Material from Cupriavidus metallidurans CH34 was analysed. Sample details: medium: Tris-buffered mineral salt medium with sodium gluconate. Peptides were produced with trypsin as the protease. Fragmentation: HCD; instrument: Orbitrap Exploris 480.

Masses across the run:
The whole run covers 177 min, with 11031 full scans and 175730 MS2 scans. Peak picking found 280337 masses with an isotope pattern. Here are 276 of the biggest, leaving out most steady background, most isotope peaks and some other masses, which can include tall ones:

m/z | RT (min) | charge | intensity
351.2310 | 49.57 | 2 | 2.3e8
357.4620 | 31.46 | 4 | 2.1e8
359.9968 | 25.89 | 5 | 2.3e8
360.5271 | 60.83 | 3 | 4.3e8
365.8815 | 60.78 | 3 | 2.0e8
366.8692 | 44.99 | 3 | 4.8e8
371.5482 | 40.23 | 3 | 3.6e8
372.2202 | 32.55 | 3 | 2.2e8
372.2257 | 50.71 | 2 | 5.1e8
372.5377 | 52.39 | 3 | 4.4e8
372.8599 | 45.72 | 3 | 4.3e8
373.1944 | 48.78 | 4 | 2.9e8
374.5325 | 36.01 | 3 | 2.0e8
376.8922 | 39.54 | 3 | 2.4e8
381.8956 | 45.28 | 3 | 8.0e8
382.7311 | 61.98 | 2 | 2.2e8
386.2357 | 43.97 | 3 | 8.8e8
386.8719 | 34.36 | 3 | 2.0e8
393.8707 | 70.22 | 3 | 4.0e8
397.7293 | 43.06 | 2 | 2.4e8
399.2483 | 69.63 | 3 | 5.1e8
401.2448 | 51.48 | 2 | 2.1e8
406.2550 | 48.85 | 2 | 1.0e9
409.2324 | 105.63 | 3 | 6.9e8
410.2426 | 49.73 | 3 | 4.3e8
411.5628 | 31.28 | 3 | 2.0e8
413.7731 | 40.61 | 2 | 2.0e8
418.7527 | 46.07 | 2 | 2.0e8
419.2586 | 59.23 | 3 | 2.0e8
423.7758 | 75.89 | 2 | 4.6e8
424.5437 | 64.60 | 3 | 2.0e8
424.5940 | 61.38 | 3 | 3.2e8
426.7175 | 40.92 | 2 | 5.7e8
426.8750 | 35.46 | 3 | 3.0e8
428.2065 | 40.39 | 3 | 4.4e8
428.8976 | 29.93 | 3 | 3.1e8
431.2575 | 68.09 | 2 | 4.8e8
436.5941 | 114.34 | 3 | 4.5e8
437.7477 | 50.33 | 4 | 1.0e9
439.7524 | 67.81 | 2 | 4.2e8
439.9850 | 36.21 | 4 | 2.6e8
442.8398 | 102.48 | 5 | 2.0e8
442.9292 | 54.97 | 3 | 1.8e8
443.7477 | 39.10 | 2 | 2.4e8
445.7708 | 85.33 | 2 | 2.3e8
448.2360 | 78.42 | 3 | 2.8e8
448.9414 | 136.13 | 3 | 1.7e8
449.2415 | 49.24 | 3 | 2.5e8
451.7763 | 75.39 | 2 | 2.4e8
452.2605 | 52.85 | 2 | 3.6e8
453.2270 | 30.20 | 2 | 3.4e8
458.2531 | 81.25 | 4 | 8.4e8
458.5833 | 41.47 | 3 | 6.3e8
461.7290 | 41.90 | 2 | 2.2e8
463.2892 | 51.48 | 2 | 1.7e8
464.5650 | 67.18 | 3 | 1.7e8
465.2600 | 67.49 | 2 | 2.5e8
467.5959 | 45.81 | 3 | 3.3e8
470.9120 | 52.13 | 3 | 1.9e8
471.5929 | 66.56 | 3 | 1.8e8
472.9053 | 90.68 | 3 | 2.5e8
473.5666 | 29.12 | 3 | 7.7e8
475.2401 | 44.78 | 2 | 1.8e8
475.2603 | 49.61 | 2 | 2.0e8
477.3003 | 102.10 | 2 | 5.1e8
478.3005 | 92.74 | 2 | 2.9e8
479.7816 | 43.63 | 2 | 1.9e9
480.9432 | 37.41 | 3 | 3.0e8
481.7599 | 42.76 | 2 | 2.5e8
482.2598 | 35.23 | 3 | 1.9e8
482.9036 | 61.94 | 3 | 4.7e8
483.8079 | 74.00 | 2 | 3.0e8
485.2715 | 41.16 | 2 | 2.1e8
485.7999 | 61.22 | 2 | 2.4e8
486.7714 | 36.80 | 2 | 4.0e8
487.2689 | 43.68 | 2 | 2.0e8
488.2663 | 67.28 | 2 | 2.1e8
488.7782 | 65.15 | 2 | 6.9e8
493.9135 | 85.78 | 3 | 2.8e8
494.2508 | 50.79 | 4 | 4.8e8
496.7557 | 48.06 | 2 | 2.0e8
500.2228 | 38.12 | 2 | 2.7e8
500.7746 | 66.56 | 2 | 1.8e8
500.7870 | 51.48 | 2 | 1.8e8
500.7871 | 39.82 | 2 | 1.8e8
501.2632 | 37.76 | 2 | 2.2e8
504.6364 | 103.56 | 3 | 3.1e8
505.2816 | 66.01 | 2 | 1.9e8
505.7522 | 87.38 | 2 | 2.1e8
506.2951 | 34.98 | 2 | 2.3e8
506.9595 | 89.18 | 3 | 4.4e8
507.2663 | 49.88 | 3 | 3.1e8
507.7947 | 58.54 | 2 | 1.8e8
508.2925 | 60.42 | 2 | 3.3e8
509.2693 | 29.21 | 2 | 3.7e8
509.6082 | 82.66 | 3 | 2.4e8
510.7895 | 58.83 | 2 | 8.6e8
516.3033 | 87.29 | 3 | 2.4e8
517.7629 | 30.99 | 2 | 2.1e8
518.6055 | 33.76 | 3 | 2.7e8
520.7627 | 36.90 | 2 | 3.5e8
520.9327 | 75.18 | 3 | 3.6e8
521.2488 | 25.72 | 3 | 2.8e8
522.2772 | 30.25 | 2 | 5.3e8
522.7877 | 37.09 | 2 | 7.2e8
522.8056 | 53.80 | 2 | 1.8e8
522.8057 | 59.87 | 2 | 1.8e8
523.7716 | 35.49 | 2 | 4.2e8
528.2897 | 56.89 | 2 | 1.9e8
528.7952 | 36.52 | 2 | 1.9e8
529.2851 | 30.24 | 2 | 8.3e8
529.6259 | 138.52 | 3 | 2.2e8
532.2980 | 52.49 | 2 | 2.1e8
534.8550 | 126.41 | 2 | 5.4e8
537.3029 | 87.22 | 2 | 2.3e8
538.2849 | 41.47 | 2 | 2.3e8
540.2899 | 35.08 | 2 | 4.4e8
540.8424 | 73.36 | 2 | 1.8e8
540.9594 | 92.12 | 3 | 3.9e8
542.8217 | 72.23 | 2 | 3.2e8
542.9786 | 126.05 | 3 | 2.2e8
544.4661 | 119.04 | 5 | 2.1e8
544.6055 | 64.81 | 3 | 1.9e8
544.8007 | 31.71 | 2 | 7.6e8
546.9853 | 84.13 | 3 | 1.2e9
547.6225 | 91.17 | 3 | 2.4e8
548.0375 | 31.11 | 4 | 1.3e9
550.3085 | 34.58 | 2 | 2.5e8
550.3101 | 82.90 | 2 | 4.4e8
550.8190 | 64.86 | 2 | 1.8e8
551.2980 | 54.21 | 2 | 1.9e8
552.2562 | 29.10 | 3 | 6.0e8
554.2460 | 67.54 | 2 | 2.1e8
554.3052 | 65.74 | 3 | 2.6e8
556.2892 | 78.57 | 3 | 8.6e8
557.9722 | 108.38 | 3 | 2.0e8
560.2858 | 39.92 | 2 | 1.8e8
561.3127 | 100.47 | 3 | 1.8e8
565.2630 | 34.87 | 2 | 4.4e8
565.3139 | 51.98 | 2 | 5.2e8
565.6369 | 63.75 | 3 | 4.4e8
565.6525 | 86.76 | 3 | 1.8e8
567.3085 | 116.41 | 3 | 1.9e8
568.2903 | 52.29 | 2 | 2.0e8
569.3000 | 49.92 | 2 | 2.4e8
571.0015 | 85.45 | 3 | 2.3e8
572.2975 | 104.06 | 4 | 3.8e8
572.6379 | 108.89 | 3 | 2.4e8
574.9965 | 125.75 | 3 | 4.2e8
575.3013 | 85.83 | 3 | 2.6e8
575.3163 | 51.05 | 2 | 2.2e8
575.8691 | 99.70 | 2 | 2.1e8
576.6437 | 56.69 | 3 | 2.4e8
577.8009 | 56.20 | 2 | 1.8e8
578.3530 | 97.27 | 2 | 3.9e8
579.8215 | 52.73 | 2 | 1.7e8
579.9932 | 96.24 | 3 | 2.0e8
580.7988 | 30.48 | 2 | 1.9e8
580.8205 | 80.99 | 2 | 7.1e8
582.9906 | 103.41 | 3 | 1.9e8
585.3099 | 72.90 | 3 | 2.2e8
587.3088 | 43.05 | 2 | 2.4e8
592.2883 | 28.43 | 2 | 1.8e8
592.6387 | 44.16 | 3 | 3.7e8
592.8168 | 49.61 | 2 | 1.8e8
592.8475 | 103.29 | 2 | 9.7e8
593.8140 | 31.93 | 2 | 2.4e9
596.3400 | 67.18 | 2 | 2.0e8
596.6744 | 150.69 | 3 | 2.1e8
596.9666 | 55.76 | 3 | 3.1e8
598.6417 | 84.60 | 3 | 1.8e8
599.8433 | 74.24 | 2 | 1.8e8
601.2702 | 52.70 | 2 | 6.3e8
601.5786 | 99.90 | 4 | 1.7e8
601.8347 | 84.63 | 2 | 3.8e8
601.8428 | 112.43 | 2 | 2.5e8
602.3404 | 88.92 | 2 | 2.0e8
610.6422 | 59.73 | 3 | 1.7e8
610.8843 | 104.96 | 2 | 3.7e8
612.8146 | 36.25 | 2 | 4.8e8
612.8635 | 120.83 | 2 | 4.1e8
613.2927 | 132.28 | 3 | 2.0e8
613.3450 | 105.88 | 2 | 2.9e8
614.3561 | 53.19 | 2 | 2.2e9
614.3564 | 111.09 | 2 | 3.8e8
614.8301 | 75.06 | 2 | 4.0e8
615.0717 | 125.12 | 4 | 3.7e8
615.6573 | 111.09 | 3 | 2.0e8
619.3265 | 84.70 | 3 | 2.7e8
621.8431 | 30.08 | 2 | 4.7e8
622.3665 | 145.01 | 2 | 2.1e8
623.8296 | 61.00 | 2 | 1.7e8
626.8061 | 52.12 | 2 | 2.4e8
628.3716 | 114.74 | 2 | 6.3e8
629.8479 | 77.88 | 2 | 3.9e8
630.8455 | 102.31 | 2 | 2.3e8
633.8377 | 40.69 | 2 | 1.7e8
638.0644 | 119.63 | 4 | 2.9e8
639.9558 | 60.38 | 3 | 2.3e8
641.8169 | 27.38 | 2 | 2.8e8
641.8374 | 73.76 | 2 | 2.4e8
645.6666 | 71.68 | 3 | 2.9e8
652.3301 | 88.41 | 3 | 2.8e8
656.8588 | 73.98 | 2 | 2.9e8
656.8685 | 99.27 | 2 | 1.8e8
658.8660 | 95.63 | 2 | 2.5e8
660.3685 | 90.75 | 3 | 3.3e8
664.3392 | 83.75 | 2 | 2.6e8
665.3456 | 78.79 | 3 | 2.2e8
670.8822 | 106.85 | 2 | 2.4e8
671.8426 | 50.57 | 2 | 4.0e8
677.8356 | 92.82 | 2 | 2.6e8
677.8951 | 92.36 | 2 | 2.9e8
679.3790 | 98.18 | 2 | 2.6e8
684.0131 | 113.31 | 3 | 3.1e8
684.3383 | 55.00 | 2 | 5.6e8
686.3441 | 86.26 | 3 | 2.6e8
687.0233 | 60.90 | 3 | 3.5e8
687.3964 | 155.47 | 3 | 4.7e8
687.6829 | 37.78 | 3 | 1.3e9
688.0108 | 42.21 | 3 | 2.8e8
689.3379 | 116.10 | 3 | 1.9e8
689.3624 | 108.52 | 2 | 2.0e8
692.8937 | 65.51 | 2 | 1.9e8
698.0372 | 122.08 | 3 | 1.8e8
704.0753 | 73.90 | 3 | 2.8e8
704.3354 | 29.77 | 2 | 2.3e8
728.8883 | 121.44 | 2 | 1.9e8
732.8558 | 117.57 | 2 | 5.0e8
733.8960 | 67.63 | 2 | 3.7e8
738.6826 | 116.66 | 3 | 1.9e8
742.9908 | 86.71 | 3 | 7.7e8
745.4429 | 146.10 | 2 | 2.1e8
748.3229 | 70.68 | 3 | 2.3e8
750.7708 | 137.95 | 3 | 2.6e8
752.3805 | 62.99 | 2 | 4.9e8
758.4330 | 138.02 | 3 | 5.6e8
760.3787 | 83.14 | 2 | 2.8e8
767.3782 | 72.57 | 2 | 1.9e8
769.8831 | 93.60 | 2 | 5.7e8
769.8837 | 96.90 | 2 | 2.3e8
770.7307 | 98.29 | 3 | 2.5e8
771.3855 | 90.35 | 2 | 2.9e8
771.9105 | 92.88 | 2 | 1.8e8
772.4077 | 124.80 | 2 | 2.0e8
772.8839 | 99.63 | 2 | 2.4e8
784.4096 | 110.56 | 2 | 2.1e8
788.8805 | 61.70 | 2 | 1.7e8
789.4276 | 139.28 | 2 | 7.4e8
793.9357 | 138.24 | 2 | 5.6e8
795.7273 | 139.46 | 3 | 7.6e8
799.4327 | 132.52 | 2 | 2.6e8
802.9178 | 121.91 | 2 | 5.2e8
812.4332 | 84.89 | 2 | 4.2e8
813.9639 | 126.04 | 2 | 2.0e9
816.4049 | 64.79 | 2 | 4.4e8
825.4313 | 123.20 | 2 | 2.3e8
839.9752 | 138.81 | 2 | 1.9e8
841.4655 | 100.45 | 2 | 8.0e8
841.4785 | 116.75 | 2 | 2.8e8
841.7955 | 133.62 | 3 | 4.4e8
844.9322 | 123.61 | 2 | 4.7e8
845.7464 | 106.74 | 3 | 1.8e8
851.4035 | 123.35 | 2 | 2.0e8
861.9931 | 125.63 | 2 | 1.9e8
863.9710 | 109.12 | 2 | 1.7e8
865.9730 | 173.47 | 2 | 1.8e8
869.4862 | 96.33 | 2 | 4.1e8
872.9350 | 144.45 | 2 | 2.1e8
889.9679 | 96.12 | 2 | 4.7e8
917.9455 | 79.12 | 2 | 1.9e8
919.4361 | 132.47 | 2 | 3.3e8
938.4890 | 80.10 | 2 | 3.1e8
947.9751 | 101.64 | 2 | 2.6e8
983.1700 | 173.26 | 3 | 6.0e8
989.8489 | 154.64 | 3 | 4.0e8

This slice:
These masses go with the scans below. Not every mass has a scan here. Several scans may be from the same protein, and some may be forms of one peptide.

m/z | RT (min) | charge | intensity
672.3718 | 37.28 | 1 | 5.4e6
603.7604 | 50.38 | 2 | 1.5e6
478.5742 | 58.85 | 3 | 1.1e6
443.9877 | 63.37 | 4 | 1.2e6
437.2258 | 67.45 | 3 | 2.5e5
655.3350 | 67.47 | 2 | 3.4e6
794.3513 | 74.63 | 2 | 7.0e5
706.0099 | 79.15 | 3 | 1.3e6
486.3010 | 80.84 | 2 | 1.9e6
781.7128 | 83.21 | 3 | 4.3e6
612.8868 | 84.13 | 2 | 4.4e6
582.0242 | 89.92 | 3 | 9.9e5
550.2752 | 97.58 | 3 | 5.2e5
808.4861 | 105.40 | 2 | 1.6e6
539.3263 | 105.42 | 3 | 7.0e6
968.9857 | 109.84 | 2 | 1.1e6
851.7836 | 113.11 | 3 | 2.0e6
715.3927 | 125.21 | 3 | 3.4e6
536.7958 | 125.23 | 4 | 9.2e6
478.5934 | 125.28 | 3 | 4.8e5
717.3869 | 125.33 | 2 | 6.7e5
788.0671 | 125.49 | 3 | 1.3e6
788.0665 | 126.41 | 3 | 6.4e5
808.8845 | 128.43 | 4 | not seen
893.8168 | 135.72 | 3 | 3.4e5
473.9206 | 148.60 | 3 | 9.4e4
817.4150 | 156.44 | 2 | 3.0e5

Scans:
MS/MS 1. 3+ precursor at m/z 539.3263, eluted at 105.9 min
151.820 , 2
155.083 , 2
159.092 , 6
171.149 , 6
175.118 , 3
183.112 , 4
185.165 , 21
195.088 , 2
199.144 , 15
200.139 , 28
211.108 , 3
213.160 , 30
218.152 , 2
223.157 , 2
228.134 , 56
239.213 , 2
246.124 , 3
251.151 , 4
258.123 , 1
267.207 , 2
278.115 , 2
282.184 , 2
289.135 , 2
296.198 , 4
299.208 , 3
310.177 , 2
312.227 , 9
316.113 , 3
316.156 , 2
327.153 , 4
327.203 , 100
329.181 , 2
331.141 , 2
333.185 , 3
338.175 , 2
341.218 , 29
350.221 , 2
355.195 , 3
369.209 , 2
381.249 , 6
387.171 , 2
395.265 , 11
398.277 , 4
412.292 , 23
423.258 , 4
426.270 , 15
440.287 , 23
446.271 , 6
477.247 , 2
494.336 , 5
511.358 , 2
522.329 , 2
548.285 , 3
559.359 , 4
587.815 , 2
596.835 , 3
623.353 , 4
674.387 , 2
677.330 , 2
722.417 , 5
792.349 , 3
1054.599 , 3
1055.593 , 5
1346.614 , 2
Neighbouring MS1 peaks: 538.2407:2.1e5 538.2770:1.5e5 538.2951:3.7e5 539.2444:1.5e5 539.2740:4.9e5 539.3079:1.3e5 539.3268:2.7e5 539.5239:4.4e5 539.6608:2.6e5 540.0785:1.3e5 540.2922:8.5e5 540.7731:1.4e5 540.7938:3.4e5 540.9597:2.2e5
Matched peaks: 175.118 -> y1, 333.185 -> y3, 446.271 -> y4, 559.359 -> y5, 1054.599 -> y10, 213.160 -> b2, 312.227 -> b3, 587.815 -> y11-17^2, 185.165 -> a2
Suggested sequence: VLVLHGPNLNLLGTR
How sure: 99%
From: 3-dehydroquinate dehydratase (aroQ, Q1LIU1)

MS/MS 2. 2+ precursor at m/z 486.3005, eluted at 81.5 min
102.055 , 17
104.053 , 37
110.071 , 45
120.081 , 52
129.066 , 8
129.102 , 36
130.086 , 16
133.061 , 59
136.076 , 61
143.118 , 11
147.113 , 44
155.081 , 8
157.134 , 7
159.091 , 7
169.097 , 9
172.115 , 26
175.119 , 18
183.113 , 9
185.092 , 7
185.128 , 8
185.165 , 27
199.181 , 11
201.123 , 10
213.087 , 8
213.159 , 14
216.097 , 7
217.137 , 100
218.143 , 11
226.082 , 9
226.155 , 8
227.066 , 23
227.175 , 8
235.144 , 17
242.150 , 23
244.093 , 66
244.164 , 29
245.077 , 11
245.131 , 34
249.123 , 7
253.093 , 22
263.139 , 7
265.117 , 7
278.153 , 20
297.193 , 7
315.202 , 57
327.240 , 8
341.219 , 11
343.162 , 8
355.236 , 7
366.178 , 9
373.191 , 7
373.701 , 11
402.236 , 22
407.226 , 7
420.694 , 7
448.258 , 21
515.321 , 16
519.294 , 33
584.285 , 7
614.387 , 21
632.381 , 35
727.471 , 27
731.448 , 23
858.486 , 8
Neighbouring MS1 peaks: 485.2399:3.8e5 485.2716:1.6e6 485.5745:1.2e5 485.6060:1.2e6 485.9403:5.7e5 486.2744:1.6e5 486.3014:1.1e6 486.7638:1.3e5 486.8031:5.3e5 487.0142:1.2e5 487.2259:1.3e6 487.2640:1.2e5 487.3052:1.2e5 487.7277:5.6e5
Matched peaks: 147.113 -> y1, 315.202 -> y3, 402.236 -> y4, 515.321 -> y5, 614.387 -> y6, 727.471 -> y7, 245.131 -> b2, 129.102 -> y1-18, 130.086 -> y1-17, 201.123 -> y2-17, 297.193 -> y3-18, 355.236 -> y7-18^2, 217.137 -> a2, 104.053 -> imm M
Suggested sequence: MLIVLSPAK
How sure: 99%
From: UPF0246 protein Rmet_0978 (Rmet_0978, Q1LPR2)

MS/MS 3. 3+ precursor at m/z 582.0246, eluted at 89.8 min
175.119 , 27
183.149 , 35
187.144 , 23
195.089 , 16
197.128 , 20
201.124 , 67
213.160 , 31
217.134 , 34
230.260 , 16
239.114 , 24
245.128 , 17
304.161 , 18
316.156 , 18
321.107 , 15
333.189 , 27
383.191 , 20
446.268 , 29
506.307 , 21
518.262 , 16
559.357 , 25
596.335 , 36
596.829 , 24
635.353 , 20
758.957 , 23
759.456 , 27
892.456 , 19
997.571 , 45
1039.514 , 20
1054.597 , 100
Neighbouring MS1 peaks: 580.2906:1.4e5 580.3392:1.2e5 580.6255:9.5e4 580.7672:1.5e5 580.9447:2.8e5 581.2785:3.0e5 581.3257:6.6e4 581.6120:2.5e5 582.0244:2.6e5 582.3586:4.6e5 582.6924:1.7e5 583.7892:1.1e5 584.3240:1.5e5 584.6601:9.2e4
Relative to scan 1, this peptide measures about 128.09 Da heavier. Recurring here: scan 1's y1, y3, y4, y5 and y10.
Matched peaks: 175.119 -> y1, 333.189 -> y3, 446.268 -> y4, 559.357 -> y5, 997.571 -> y9, 1054.597 -> y10, 596.335 -> y11^2, 758.957 -> y14^2, 506.307 -> y14^3, 316.156 -> y3-17, 195.089 -> int HG, 213.160 -> int VL, 759.456 -> y14^2 isotope
Suggested sequence: KVLVLHGPNLNLLGTR
How sure: 99%
From: 3-dehydroquinate dehydratase (aroQ, Q1LIU1)

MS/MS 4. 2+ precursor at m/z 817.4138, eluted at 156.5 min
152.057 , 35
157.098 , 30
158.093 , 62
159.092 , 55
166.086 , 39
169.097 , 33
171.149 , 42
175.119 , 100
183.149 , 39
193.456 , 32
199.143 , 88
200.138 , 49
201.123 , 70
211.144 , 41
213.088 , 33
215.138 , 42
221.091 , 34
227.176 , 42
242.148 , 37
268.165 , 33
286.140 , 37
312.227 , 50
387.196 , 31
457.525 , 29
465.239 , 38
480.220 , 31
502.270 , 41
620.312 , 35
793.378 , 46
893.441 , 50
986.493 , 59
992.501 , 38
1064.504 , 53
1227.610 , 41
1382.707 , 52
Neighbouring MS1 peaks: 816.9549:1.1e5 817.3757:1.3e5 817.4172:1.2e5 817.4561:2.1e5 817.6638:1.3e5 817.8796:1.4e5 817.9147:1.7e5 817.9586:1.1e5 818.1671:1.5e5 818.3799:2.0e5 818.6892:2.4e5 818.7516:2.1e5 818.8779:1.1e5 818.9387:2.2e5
Matched peaks: -
Suggested sequence: not identified

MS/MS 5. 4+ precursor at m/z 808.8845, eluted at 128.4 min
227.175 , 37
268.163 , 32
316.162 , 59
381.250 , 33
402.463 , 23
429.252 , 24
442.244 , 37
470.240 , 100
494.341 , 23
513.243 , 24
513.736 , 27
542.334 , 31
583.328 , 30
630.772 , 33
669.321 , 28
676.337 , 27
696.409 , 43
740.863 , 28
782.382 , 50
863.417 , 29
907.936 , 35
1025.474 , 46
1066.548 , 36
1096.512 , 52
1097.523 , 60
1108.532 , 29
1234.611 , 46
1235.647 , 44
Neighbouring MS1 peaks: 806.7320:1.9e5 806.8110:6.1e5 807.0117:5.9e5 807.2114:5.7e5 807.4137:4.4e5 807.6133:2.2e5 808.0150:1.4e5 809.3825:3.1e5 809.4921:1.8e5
Matched peaks: -
Suggested sequence: unidentified

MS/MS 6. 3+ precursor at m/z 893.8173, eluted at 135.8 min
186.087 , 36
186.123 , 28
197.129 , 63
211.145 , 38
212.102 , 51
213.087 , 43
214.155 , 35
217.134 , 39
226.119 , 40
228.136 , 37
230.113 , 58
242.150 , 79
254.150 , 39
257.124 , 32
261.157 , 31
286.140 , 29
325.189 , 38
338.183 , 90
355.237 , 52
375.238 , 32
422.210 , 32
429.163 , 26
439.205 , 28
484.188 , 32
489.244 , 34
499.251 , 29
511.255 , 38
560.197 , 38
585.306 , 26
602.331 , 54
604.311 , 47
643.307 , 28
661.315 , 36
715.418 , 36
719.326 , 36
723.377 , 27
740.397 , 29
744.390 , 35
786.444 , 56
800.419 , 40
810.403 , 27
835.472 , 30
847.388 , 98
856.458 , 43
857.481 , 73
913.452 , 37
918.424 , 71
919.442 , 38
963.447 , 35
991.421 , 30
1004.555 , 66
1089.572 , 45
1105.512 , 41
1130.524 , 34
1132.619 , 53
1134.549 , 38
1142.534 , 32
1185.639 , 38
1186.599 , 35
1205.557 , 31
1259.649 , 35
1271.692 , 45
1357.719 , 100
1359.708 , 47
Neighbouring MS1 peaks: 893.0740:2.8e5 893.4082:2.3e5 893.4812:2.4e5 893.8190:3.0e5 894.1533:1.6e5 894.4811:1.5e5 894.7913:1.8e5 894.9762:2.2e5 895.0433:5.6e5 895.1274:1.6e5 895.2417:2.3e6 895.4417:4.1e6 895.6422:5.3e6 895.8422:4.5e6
Matched peaks: 489.244 -> y4, 602.331 -> y5, 715.418 -> y6, 786.444 -> y7, 857.481 -> y8, 1004.555 -> y9, 1132.619 -> y10, 1357.719 -> y12, 242.150 -> b2, 355.237 -> b3, 740.397 -> b7, 585.306 -> y5-17, 856.458 -> y16-17^2, 1089.572 -> y21-17^2, 723.377 -> b7-17, 835.472 -> b8-18, 214.155 -> a2, 254.150 -> int PVG, 257.124 -> int QGA
Suggested sequence: QLIEQGAIPVGNTPQQFAAIIAQDR selected as M+1
How sure: 90%
From: Extra-cytoplasmic solute receptor protein (bug, Q1LCJ4)

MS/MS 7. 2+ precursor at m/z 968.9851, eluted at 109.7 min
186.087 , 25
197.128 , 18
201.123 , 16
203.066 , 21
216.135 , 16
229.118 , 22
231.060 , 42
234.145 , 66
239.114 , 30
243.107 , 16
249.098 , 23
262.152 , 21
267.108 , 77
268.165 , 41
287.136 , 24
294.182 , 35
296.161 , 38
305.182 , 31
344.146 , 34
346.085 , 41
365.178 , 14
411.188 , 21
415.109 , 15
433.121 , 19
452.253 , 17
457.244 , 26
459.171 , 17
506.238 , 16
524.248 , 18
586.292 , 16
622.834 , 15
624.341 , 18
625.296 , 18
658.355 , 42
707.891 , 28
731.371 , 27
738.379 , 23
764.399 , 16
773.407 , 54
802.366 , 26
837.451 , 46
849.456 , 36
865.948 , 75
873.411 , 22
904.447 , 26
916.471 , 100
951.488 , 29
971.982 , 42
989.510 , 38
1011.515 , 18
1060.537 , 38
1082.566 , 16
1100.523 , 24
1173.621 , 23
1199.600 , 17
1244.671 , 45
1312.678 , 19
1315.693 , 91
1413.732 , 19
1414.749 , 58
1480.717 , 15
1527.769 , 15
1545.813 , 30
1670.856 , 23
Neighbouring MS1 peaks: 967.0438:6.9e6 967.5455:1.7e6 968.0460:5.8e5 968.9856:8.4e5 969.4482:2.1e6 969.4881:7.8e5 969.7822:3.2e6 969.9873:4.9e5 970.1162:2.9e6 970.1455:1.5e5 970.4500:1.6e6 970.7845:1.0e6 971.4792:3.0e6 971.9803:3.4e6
Matched peaks: 294.182 -> y2, 457.244 -> y3, 586.292 -> y4, 802.366 -> y6, 873.411 -> y7, 1100.523 -> y9, 1199.600 -> y10, 1312.678 -> y11, 1413.732 -> y12, 1670.856 -> y15, 267.108 -> b2, 524.248 -> b5, 625.296 -> b6, 738.379 -> b7, 837.451 -> b8, 951.488 -> b9, 1480.717 -> b14, 249.098 -> b2-18, 506.238 -> b5-18, 239.114 -> a2
Suggested sequence: HEGSLTLVNLASEEYFK
How sure: 99%
From: UPF0246 protein Rmet_0978 (Rmet_0978, Q1LPR2)

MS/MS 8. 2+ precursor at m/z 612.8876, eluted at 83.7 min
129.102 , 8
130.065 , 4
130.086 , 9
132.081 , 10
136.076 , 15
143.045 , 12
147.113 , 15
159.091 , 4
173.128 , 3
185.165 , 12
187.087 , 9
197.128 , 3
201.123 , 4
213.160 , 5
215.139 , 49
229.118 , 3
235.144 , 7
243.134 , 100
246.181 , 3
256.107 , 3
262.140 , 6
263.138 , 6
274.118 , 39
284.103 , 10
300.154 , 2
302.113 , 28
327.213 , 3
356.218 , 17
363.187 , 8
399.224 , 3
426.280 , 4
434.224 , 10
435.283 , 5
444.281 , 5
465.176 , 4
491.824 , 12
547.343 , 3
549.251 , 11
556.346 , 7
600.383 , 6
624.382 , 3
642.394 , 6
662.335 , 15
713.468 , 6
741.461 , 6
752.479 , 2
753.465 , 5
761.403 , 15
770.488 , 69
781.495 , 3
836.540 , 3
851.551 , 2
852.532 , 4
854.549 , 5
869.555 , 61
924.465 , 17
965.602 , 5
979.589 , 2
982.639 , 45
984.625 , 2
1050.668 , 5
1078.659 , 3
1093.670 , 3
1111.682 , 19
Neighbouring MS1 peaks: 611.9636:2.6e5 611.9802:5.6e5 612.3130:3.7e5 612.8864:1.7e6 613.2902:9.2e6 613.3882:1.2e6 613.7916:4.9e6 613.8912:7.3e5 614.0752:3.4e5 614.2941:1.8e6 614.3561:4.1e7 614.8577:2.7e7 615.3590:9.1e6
Matched peaks: -
Suggested sequence: no reliable match
A peptide near this m/z would explain some peaks: DWYVIDATDK (2+, m/z 613.29): 147.113 -> y1, 262.140 -> y2, 302.113 -> b2, 363.187 -> y3, 434.224 -> y4, 465.176 -> b3, 549.251 -> y5, 662.335 -> y6, 761.403 -> y7, 924.465 -> y8

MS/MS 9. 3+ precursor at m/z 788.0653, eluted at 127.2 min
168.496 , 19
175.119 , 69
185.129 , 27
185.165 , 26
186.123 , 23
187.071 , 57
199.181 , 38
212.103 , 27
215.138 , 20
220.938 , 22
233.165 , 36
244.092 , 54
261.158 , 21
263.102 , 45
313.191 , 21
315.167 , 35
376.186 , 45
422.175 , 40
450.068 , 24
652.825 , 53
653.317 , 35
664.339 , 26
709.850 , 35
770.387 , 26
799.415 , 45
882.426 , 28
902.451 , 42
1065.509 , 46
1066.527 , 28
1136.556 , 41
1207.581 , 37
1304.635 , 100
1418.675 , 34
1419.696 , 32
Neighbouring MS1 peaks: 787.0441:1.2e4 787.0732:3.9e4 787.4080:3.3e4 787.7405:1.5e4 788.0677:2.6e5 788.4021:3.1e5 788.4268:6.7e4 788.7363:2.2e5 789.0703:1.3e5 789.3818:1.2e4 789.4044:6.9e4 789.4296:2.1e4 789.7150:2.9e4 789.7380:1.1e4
Matched peaks: 175.119 -> y1, 664.339 -> y6, 902.451 -> y8, 1065.509 -> y9, 1136.556 -> y10, 1207.581 -> y11, 1304.635 -> y12, 652.825 -> y12^2, 1418.675 -> y13, 709.850 -> y13^2, 187.071 -> b2, 244.092 -> b3, 212.103 -> int NP, 233.165 -> int FI-28, 261.158 -> int FI, 263.102 -> int DF, 376.186 -> int DFI
Suggested sequence: GEGVDFIIINPAAYTHTSVAMR
How sure: 90%
From: 3-dehydroquinate dehydratase (aroQ, Q1LIU1)

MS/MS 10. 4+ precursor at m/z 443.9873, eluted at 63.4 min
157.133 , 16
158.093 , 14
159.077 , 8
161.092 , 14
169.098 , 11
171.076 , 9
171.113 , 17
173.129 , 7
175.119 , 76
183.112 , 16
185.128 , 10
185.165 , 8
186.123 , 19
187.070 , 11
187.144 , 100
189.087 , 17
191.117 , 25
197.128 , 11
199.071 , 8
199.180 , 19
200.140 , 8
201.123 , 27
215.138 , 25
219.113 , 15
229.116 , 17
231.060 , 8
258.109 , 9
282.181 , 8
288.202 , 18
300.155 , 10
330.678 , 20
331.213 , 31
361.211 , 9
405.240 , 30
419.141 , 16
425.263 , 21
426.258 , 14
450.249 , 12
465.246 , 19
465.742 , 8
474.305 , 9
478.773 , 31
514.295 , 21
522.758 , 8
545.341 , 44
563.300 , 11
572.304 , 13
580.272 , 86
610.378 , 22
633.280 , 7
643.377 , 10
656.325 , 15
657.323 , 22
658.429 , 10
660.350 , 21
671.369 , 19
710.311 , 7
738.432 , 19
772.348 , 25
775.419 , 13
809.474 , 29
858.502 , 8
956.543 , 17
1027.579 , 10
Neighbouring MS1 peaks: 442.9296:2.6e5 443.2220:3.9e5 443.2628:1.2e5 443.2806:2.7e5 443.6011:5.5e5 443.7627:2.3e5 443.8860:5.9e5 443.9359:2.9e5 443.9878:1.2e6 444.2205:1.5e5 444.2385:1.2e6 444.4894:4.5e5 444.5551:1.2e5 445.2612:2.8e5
Matched peaks: 175.119 -> y1, 288.202 -> y2, 425.263 -> y3, 610.378 -> y4, 738.432 -> y5, 809.474 -> y6, 405.240 -> y6^2, 956.543 -> y7, 478.773 -> y7^2, 1027.579 -> y8, 514.295 -> y8^2, 215.138 -> b2, 633.280 -> b6, 158.093 -> y1-17, 361.211 -> y5-17^2, 197.128 -> b2-18, 187.144 -> a2, 300.155 -> int DLA, 419.141 -> int STDD
Suggested sequence: TLSTDDLAFAQK(cam)HIR
How sure: 90%
From: UPF0246 protein Rmet_0978 (Rmet_0978, Q1LPR2)

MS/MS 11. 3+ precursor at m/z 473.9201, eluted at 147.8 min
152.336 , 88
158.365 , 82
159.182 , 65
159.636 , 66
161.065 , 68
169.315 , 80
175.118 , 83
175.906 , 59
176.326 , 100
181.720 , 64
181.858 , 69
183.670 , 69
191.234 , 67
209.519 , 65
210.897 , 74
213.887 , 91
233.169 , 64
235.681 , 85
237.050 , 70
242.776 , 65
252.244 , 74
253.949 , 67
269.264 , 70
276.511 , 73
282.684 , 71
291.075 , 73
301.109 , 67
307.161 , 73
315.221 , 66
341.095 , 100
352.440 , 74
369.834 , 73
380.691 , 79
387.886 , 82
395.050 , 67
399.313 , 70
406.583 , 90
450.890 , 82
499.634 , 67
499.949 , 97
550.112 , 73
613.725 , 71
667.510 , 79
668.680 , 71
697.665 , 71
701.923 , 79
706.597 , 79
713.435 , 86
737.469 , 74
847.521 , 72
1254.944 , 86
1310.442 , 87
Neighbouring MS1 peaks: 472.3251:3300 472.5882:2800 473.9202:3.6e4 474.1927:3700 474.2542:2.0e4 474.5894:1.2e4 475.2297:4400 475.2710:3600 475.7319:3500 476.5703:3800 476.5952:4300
Matched peaks: -
Suggested sequence: unidentified

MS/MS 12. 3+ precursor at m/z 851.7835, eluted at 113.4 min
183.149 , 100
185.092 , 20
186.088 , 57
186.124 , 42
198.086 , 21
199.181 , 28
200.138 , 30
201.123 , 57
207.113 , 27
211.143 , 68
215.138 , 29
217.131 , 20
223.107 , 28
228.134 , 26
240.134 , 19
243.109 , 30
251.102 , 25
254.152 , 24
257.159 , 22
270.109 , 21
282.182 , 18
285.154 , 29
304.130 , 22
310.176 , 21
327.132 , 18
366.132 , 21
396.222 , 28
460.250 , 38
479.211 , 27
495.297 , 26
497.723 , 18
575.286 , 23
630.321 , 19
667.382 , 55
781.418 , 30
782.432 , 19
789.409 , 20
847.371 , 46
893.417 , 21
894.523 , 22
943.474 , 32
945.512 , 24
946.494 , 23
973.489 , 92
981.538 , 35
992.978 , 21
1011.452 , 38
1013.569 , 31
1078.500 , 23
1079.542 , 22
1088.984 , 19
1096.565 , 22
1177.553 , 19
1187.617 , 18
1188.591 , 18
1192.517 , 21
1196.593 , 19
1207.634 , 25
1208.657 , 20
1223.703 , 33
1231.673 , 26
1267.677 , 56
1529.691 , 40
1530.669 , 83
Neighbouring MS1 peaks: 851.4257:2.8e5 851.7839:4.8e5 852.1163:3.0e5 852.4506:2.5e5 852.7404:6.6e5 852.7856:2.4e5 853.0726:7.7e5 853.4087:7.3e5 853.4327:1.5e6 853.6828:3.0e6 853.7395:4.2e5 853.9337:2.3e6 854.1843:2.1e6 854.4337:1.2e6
Matched peaks: 310.176 -> y2, 667.382 -> y5, 781.418 -> y6, 894.523 -> y7, 981.538 -> y8, 1267.677 -> y11, 200.138 -> b2, 945.512 -> b9, 1187.617 -> b12
Suggested sequence: AKPDGYTLVAGNVGTQSINPFLYK
How sure: 90%
From: Extra-cytoplasmic solute receptor protein (bug, Q1LCJ4)

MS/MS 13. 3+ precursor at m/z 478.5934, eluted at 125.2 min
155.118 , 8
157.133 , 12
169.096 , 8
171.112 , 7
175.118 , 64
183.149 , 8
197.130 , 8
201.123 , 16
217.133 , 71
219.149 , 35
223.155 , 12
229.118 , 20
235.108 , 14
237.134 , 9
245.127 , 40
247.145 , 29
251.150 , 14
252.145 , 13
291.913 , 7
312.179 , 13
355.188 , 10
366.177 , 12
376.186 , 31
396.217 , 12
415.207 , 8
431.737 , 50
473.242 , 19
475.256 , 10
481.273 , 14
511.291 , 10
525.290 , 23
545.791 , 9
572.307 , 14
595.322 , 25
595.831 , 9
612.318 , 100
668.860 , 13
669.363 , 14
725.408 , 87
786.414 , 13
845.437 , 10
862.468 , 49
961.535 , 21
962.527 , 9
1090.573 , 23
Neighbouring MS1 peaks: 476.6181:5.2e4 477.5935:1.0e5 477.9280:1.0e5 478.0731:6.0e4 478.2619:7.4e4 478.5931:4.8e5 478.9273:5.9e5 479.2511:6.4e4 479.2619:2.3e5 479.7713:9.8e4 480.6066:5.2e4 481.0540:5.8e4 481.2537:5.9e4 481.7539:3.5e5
Matched peaks: 175.118 -> y1, 312.179 -> y2, 525.290 -> y4, 612.318 -> y5, 725.408 -> y6, 862.468 -> y7, 431.737 -> y7^2, 961.535 -> y8, 481.273 -> y8^2, 1090.573 -> y9, 545.791 -> y9^2, 595.322 -> y10^2, 668.860 -> y11^2, 245.127 -> b2, 473.242 -> b4, 572.307 -> b5, 355.188 -> b6^2, 845.437 -> y7-17, 217.133 -> a2, 201.123 -> int LS, 219.149 -> int FV-28, 223.155 -> int HL-28, 229.118 -> int VE, 237.134 -> int VH, 247.145 -> int FV, 251.150 -> int HL, 366.177 -> int EVH, 376.186 -> int FVE, 475.256 -> int FVEV, 669.363 -> y11^2 isotope
Suggested sequence: PFVEVHLSNVHR
How sure: 99%
From: 3-dehydroquinate dehydratase (aroQ, Q1LIU1)

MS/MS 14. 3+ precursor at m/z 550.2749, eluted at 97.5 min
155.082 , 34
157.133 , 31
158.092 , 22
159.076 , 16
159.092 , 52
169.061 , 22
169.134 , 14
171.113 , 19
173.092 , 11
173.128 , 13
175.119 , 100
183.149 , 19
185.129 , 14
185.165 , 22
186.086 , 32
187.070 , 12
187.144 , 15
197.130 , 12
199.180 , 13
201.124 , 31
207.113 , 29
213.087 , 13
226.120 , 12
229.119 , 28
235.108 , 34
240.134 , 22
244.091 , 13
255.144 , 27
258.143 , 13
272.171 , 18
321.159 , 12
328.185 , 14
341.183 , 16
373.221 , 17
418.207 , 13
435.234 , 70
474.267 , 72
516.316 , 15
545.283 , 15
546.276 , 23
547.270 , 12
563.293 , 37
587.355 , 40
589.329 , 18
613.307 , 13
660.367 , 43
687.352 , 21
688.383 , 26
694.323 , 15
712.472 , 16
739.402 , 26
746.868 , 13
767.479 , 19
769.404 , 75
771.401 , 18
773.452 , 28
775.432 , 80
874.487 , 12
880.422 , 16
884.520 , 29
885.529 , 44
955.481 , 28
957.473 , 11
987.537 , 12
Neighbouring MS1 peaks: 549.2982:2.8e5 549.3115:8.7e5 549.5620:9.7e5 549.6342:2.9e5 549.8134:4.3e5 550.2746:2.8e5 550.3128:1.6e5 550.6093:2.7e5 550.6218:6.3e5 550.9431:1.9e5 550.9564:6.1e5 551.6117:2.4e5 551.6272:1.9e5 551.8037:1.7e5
Matched peaks: 175.119 -> y1, 435.234 -> y3, 563.293 -> y4, 880.422 -> y6, 746.868 -> y11^2, 769.404 -> b7, 955.481 -> b8, 158.092 -> y1-17, 321.159 -> y2-17, 418.207 -> y3-17, 545.283 -> y4-18, 159.092 -> imm W
Suggested sequence: GVLRPMDWMQPYR
How sure: 99%
From: UPF0246 protein Rmet_0978 (Rmet_0978, Q1LPR2)

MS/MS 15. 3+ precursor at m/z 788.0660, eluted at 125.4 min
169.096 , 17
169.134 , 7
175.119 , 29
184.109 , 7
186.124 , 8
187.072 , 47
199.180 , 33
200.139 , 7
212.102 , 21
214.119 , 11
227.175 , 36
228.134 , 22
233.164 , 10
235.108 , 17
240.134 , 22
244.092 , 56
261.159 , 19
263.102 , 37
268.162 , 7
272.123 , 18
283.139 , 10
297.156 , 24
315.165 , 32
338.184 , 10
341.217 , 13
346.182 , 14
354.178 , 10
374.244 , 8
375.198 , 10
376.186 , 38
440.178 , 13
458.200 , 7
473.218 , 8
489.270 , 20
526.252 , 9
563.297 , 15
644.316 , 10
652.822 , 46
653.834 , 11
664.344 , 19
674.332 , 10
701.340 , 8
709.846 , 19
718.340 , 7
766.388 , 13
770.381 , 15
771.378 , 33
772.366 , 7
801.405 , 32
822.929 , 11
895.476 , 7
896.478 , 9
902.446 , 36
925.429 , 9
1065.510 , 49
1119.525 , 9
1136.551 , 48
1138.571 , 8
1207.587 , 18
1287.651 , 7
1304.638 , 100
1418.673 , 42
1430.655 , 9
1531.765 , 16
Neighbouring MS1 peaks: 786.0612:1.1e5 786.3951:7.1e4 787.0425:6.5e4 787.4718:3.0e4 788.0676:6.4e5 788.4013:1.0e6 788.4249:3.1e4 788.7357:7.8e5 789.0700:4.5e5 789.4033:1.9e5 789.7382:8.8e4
Same precursor as scan 9, but 2 min earlier. The peaks in common include scan 9's y8, y9, y10, y11, y12, y12^2, y13 and y13^2.
Matched peaks: 175.119 -> y1, 563.297 -> y5, 664.344 -> y6, 801.405 -> y7, 902.446 -> y8, 1065.510 -> y9, 1136.551 -> y10, 1207.587 -> y11, 1304.638 -> y12, 652.822 -> y12^2, 1418.673 -> y13, 709.846 -> y13^2, 1531.765 -> y14, 766.388 -> y14^2, 822.929 -> y15^2, 187.072 -> b2, 244.092 -> b3, 718.340 -> b7, 1119.525 -> y10-17, 644.316 -> y12-17^2, 440.178 -> b5-18, 1138.571 -> b11-17, 169.096 -> int PA, 184.109 -> int NP-28, 199.180 -> int II-28, 200.139 -> int IN-28, 212.102 -> int NP, 227.175 -> int II, 228.134 -> int IN, 233.164 -> int FI-28, 235.108 -> int AY, 240.134 -> int PAA, 261.159 -> int FI, 263.102 -> int DF, 272.123 -> int GVD, 283.139 -> int NPA, 341.217 -> int IIN, 354.178 -> int NPAA, 374.244 -> int FII, 376.186 -> int DFI, 489.270 -> int DFII
Suggested sequence: GEGVDFIIINPAAYTHTSVAMR
How sure: 99%
From: 3-dehydroquinate dehydratase (aroQ, Q1LIU1)

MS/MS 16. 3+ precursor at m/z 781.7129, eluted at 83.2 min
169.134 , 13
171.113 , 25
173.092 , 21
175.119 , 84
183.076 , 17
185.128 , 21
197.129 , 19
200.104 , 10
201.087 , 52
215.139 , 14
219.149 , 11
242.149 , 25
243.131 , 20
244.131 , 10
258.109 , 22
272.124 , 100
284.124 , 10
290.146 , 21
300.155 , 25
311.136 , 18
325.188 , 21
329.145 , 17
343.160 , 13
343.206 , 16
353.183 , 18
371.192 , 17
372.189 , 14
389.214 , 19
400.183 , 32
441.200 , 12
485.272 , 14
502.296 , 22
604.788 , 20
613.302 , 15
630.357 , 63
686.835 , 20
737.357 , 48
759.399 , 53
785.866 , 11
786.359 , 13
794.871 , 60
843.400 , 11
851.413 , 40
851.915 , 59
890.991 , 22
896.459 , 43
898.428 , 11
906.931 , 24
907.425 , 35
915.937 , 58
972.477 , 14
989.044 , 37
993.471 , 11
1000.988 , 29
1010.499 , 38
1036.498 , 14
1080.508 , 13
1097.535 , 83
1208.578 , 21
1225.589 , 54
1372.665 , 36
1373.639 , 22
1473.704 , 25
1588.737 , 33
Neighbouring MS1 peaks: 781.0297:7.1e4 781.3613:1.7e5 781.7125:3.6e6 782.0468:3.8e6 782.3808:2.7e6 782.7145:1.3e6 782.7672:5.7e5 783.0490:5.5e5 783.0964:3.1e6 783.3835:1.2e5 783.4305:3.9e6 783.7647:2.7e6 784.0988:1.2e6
Matched peaks: 175.119 -> y1, 290.146 -> y2, 389.214 -> y3, 502.296 -> y4, 630.357 -> y6, 759.399 -> y7, 896.459 -> y8, 1010.499 -> y9, 1097.535 -> y10, 1225.589 -> y11, 613.302 -> y11^2, 1372.665 -> y12, 686.835 -> y12^2, 1473.704 -> y13, 737.357 -> y13^2, 1588.737 -> y14, 794.871 -> y14^2, 851.413 -> y15^2, 915.937 -> y16^2, 972.477 -> y17^2, 1000.988 -> y18^2, 1036.498 -> y19^2, 272.124 -> b3, 343.160 -> b4, 400.183 -> b5, 372.189 -> y3-17, 485.272 -> y4-17, 993.471 -> y9-17, 1080.508 -> y10-17, 1208.578 -> y11-17, 604.788 -> y11-17^2, 785.866 -> y14-18^2, 786.359 -> y14-17^2, 906.931 -> y16-18^2, 907.425 -> y16-17^2, 244.131 -> a3, 171.113 -> int GI, 173.092 -> int AE-28, 183.076 -> int AE-18, 185.128 -> int AL, 201.087 -> int AE, 242.149 -> int AGI, 258.109 -> int EAG, 300.155 -> int GIE, 329.145 -> int AEAG, 371.192 -> int EAGI, 851.915 -> y15^2 isotope
Suggested sequence: AAEAGIELDTFQSNHEGALVDR
How sure: 98%
From: 3-dehydroquinate dehydratase (aroQ, Q1LIU1)

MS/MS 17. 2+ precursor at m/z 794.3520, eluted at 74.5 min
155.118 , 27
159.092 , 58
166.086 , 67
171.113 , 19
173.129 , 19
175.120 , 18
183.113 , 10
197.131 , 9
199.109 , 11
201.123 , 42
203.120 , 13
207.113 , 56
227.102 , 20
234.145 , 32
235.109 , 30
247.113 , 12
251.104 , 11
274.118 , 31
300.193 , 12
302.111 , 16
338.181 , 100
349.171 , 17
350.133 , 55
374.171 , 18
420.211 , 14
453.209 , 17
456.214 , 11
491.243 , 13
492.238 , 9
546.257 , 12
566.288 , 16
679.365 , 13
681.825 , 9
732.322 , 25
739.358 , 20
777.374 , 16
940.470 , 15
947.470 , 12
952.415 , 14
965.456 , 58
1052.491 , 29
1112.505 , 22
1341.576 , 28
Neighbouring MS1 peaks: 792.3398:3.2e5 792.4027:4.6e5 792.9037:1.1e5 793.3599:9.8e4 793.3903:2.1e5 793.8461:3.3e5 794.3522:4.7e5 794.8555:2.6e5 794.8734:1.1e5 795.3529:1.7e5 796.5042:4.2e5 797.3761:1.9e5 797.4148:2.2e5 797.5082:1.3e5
Matched peaks: 234.145 -> y2, 349.171 -> y3, 420.211 -> y4, 491.243 -> y5, 739.358 -> y7, 965.456 -> y9, 1052.491 -> y10, 235.109 -> b2, 350.133 -> b3, 207.113 -> a2, 374.171 -> int PEF, 546.257 -> int PEFTA, 159.092 -> imm W
Suggested sequence: YADWSPEFTAAN(deam)SK
How sure: 99%
From: UPF0246 protein Rmet_0978 (Rmet_0978, Q1LPR2)

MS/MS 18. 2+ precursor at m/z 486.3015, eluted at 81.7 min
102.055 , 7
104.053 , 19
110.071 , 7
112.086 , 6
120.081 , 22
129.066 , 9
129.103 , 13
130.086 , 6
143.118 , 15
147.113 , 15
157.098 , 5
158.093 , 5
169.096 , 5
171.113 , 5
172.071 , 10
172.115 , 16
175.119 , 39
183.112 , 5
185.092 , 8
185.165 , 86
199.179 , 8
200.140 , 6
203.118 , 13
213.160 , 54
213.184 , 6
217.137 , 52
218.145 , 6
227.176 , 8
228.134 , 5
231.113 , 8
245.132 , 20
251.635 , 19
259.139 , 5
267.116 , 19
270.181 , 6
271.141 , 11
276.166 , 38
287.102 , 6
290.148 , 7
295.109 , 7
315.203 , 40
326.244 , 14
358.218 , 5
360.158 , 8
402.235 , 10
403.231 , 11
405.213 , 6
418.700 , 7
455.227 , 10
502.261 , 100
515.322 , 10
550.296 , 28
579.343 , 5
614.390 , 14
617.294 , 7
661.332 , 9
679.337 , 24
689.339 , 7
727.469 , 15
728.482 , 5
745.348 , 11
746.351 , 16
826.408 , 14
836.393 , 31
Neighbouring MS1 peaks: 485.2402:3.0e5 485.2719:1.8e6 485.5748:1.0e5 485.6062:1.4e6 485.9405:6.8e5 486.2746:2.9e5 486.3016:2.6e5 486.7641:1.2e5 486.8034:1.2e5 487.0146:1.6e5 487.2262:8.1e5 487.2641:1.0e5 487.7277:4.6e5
Same precursor as scan 2 and at about the same time. Shared peaks include scan 2's b2, y1, y3, y4, y5, y6 and y7.
Matched peaks: 147.113 -> y1, 315.203 -> y3, 402.235 -> y4, 515.322 -> y5, 614.390 -> y6, 727.469 -> y7, 245.132 -> b2, 358.218 -> b3, 129.103 -> y1-18, 130.086 -> y1-17, 200.140 -> y2-18, 217.137 -> a2, 104.053 -> imm M
Suggested sequence: MLIVLSPAK
How sure: 99%
From: UPF0246 protein Rmet_0978 (Rmet_0978, Q1LPR2)
Looks chimeric with: VILVGNLGADPETR (3+, m/z 485.27): 175.119 -> y1, 213.160 -> b2, 276.166 -> y2, 326.244 -> b3, 405.213 -> y3, 502.261 -> y4, 617.294 -> y5, 745.348 -> y7

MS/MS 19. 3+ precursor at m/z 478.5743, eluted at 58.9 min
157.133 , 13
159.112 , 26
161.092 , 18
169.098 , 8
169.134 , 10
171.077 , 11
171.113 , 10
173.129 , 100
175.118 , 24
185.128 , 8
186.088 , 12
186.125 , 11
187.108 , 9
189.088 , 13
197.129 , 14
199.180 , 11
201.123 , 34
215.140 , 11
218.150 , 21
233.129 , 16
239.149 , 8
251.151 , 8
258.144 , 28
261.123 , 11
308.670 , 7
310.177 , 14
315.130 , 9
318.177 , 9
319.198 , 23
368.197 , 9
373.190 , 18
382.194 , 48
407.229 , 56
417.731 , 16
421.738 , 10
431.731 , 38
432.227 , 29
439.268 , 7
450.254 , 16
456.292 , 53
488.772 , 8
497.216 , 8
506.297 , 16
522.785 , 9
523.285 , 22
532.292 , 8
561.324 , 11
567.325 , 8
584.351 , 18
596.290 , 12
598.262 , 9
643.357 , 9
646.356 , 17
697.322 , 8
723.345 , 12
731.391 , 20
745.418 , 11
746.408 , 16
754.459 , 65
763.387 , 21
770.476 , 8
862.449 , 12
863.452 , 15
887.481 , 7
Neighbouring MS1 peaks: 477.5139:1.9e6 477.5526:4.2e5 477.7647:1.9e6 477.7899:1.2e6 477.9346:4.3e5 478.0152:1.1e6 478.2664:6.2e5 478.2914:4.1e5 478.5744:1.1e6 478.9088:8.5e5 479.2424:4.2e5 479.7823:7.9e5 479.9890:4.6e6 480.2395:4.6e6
Matched peaks: 310.177 -> y2, 407.229 -> y3, 506.297 -> y4, 643.357 -> y5, 887.481 -> y7
Suggested sequence: AATSTDMLHVPYK
How sure: 90%
From: Extra-cytoplasmic solute receptor protein (bug, Q1LCJ4)
Looks chimeric with: SLGLQPIAR (2+, m/z 477.79): 175.118 -> y1, 201.123 -> b2, 258.144 -> b3, 456.292 -> y4, 584.351 -> y5, 754.459 -> y7

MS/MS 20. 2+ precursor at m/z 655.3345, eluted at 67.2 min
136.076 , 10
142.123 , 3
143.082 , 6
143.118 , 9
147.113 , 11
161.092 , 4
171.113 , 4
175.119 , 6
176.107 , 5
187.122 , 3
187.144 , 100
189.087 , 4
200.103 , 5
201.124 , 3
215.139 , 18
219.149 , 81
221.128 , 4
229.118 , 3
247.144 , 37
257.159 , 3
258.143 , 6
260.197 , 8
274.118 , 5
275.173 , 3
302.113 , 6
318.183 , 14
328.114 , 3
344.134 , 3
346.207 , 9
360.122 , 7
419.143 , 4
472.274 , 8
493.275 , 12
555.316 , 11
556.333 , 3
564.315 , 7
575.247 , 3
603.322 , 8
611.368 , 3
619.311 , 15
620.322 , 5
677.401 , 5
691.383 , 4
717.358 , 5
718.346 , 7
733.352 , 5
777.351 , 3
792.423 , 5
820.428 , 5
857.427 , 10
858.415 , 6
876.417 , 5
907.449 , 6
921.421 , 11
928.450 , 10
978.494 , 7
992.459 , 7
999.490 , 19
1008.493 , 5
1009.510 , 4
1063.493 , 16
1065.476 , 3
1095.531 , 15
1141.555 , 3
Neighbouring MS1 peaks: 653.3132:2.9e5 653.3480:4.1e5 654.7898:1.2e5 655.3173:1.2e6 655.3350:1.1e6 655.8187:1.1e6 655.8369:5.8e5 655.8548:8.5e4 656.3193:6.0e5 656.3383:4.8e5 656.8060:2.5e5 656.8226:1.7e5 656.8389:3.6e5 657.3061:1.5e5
Against scan 10, this peptide measures about 463.27 Da lighter. Recurring here: that scan's b2. Shifted by that mass: scan 10's y4 to 147.113 (y1 here), y5 to 275.173 (y2 here), y6 to 346.207 (y3 here), y7 to 493.275 (y4 here), y8 to 564.315 (y5 here).
Matched peaks: 147.113 -> y1, 275.173 -> y2, 346.207 -> y3, 493.275 -> y4, 564.315 -> y5, 677.401 -> y6, 792.423 -> y7, 907.449 -> y8, 1008.493 -> y9, 1095.531 -> y10, 215.139 -> b2, 257.159 -> y2-18, 258.143 -> y2-17, 187.144 -> a2, 419.143 -> int STDD
Suggested sequence: TLSTDDLAFAQK
How sure: 99%
From: UPF0246 protein Rmet_0978 (Rmet_0978, Q1LPR2)
Looks chimeric with: FVAAGMNPM(ox)DLK (2+, m/z 655.32): 247.144 -> b2, 260.197 -> y2, 318.183 -> b3, 619.311 -> y5, 733.352 -> y6, 921.421 -> y8, 992.459 -> y9, 1063.493 -> y10

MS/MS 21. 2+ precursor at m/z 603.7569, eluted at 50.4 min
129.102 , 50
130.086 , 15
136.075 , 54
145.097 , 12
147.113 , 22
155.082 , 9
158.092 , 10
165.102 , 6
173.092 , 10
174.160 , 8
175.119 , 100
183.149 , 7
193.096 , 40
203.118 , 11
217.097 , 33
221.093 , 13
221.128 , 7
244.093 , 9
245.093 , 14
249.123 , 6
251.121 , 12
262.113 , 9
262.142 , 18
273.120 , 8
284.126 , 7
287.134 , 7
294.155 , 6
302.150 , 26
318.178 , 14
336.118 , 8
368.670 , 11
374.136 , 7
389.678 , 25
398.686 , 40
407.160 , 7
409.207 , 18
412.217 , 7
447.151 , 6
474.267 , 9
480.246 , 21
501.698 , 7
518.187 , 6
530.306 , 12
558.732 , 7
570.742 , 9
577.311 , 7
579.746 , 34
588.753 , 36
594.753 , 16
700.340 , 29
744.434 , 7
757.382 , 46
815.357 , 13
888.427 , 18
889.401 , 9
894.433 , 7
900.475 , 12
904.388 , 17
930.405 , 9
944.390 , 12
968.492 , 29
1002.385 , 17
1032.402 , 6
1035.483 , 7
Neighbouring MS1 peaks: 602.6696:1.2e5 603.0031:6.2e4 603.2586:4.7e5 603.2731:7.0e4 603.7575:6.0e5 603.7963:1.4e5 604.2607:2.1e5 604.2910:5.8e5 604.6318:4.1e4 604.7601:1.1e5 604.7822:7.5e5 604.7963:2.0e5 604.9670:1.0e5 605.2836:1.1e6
Matched peaks: 147.113 -> y1, 262.142 -> y2, 409.207 -> y3, 480.246 -> y4, 700.340 -> y6, 815.357 -> y7, 944.390 -> b8, 129.102 -> y1-18, 130.086 -> y1-17, 245.093 -> b2-17, 374.136 -> b3-17, 594.753 -> p-17^2, 336.118 -> int DGY, 407.160 -> int DGYA, 136.075 -> imm Y
Suggested sequence: FNEDGYAFDK selected as M+1
How sure: 90%
From: UPF0246 protein Rmet_0978 (Rmet_0978, Q1LPR2)

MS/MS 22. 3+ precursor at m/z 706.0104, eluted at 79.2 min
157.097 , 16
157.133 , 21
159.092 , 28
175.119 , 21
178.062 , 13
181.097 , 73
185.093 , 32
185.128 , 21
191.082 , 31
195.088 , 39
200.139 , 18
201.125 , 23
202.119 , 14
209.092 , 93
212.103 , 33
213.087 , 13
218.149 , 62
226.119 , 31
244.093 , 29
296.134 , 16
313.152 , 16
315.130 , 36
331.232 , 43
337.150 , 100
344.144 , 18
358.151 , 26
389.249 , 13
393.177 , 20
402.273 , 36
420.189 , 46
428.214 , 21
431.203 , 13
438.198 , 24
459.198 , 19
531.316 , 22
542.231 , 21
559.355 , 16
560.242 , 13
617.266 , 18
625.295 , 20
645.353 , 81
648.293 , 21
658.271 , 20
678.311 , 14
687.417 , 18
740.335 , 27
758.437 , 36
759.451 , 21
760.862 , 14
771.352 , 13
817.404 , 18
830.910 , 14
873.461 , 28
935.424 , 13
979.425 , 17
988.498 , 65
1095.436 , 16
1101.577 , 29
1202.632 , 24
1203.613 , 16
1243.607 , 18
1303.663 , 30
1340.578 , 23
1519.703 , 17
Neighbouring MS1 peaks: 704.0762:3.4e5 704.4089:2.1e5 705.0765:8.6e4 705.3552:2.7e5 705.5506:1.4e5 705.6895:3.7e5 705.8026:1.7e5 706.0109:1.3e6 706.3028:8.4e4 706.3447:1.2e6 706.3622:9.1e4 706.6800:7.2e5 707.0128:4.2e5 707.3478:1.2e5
Matched peaks: 218.149 -> y2, 331.232 -> y3, 402.273 -> y4, 531.316 -> y5, 645.353 -> y6, 758.437 -> y7, 873.461 -> y8, 988.498 -> y9, 1101.577 -> y10, 1202.632 -> y11, 1303.663 -> y12, 830.910 -> y15^2, 200.139 -> y2-18, 201.125 -> y2-17, 209.092 -> b2-18, 337.150 -> b3-18, 438.198 -> b4-18, 658.271 -> b6-18, 1340.578 -> b12-18, 157.133 -> int AL-28, 185.128 -> int AL, 195.088 -> int GH, 226.119 -> int PQ, 244.093 -> int NE, 296.134 -> int GHT, 315.130 -> int NEA, 344.144 -> int LDD, 358.151 -> int YGH, 393.177 -> int QTY, 428.214 -> int INEA, 459.198 -> int TYGH
Suggested sequence: EPQTYGHTTLDDINEALAK
How sure: 99%
From: 3-dehydroquinate dehydratase (aroQ, Q1LIU1)
Looks chimeric with: SPQVAIEFDTDSHQAVITR (3+, m/z 705.36): 175.119 -> y1, 185.093 -> b2, 313.152 -> b3, 389.249 -> y3, 559.355 -> y5, 687.417 -> y6

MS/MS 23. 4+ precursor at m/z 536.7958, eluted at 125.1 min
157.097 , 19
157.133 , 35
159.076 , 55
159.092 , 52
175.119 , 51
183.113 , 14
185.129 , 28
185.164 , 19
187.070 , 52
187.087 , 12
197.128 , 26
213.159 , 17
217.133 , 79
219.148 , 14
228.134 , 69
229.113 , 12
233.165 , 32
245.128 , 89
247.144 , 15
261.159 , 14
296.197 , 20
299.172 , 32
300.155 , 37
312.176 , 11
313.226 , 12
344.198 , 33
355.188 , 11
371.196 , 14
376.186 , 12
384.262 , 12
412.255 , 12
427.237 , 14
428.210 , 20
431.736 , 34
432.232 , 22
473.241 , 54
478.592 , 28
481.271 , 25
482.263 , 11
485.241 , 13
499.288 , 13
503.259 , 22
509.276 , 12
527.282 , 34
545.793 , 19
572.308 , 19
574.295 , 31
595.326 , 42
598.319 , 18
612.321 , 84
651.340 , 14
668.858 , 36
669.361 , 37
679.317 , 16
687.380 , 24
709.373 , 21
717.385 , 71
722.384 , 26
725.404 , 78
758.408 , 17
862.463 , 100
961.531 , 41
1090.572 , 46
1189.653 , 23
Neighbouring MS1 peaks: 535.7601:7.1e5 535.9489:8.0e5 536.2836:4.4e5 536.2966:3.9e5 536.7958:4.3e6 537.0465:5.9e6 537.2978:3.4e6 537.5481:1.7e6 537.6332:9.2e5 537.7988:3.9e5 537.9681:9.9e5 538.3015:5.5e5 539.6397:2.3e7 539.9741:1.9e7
Compared with scan 13, this peptide measures about 710.40 Da heavier. Shared peaks include that scan's y7, y7^2, y8, y8^2, y9, y9^2, y10^2 and y11^2.
Matched peaks: 175.119 -> y1, 312.176 -> y2, 612.321 -> y5, 725.404 -> y6, 862.463 -> y7, 431.736 -> y7^2, 961.531 -> y8, 481.271 -> y8^2, 1090.572 -> y9, 545.793 -> y9^2, 595.326 -> y10^2, 668.858 -> y11^2, 717.385 -> y12^2, 478.592 -> y12^3, 187.070 -> b2, 300.155 -> b3, 371.196 -> b4, 428.210 -> b5, 527.282 -> b6, 598.319 -> b7, 509.276 -> b6-18, 159.076 -> a2, 499.288 -> a6, 157.097 -> int GV, 157.133 -> int AL-28, 185.129 -> int AL, 217.133 -> int PF-28, 219.148 -> int FV-28, 228.134 -> int AGV, 245.128 -> int PF, 247.144 -> int FV, 299.172 -> int AGVA, 344.198 -> int PFV, 376.186 -> int FVE, 473.241 -> int PFVE, 572.308 -> int PFVEV, 669.361 -> y11^2 isotope
Suggested sequence: DALAGVAIPFVEVHLSNVHR
How sure: 99%
From: 3-dehydroquinate dehydratase (aroQ, Q1LIU1)

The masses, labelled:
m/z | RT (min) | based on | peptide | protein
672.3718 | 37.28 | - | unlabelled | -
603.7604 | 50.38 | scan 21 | FNEDGYAFDK selected as M+1 | Rmet_0978
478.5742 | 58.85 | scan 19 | AATSTDMLHVPYK | bug
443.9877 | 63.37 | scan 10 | TLSTDDLAFAQK(cam)HIR | Rmet_0978
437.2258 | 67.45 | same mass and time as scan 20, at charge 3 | TLSTDDLAFAQK | Rmet_0978
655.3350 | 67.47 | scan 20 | TLSTDDLAFAQK | Rmet_0978
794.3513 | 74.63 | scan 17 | YADWSPEFTAAN(deam)SK | Rmet_0978
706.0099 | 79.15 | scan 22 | EPQTYGHTTLDDINEALAK | aroQ
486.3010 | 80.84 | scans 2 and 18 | MLIVLSPAK | Rmet_0978
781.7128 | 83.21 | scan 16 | AAEAGIELDTFQSNHEGALVDR | aroQ
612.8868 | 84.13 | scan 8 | unlabelled | -
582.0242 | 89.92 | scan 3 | KVLVLHGPNLNLLGTR | aroQ
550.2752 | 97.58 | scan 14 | GVLRPMDWMQPYR | Rmet_0978
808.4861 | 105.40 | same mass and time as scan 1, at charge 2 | VLVLHGPNLNLLGTR | aroQ
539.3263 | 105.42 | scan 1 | VLVLHGPNLNLLGTR | aroQ
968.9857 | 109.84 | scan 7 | HEGSLTLVNLASEEYFK | Rmet_0978
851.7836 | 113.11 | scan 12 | AKPDGYTLVAGNVGTQSINPFLYK | bug
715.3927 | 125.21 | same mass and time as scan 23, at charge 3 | DALAGVAIPFVEVHLSNVHR | aroQ
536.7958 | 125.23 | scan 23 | DALAGVAIPFVEVHLSNVHR | aroQ
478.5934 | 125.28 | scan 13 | PFVEVHLSNVHR | aroQ
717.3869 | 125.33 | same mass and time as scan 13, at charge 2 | PFVEVHLSNVHR | aroQ
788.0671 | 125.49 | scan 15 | GEGVDFIIINPAAYTHTSVAMR | aroQ
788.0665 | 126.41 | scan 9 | GEGVDFIIINPAAYTHTSVAMR | aroQ
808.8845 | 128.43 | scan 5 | unlabelled | -
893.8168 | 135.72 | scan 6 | QLIEQGAIPVGNTPQQFAAIIAQDR selected as M+1 | bug
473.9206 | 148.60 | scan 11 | unlabelled | -
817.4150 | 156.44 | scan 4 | unlabelled | -

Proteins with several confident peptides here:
- Scans 1, 3, 9, 13, 15, 16, 22 and 23: 7 peptides of 3-dehydroquinate dehydratase (aroQ, Q1LIU1). These scans cover residues 15-49, 51-72 and 78-119 of its 162 residues.
- Scans 2, 7, 10, 14, 17, 18, 20 and 21: 7 peptides of UPF0246 protein Rmet_0978 (Rmet_0978, Q1LPR2). These scans cover residues 1-9, 64-77, 95-109, 116-128, 164-180 and 236-245 of its 261 residues.
- Scans 6, 12 and 19: 3 peptides of Extra-cytoplasmic solute receptor protein (bug, Q1LCJ4). These scans cover residues 82-105, 172-184 and 283-307 of its 322 residues.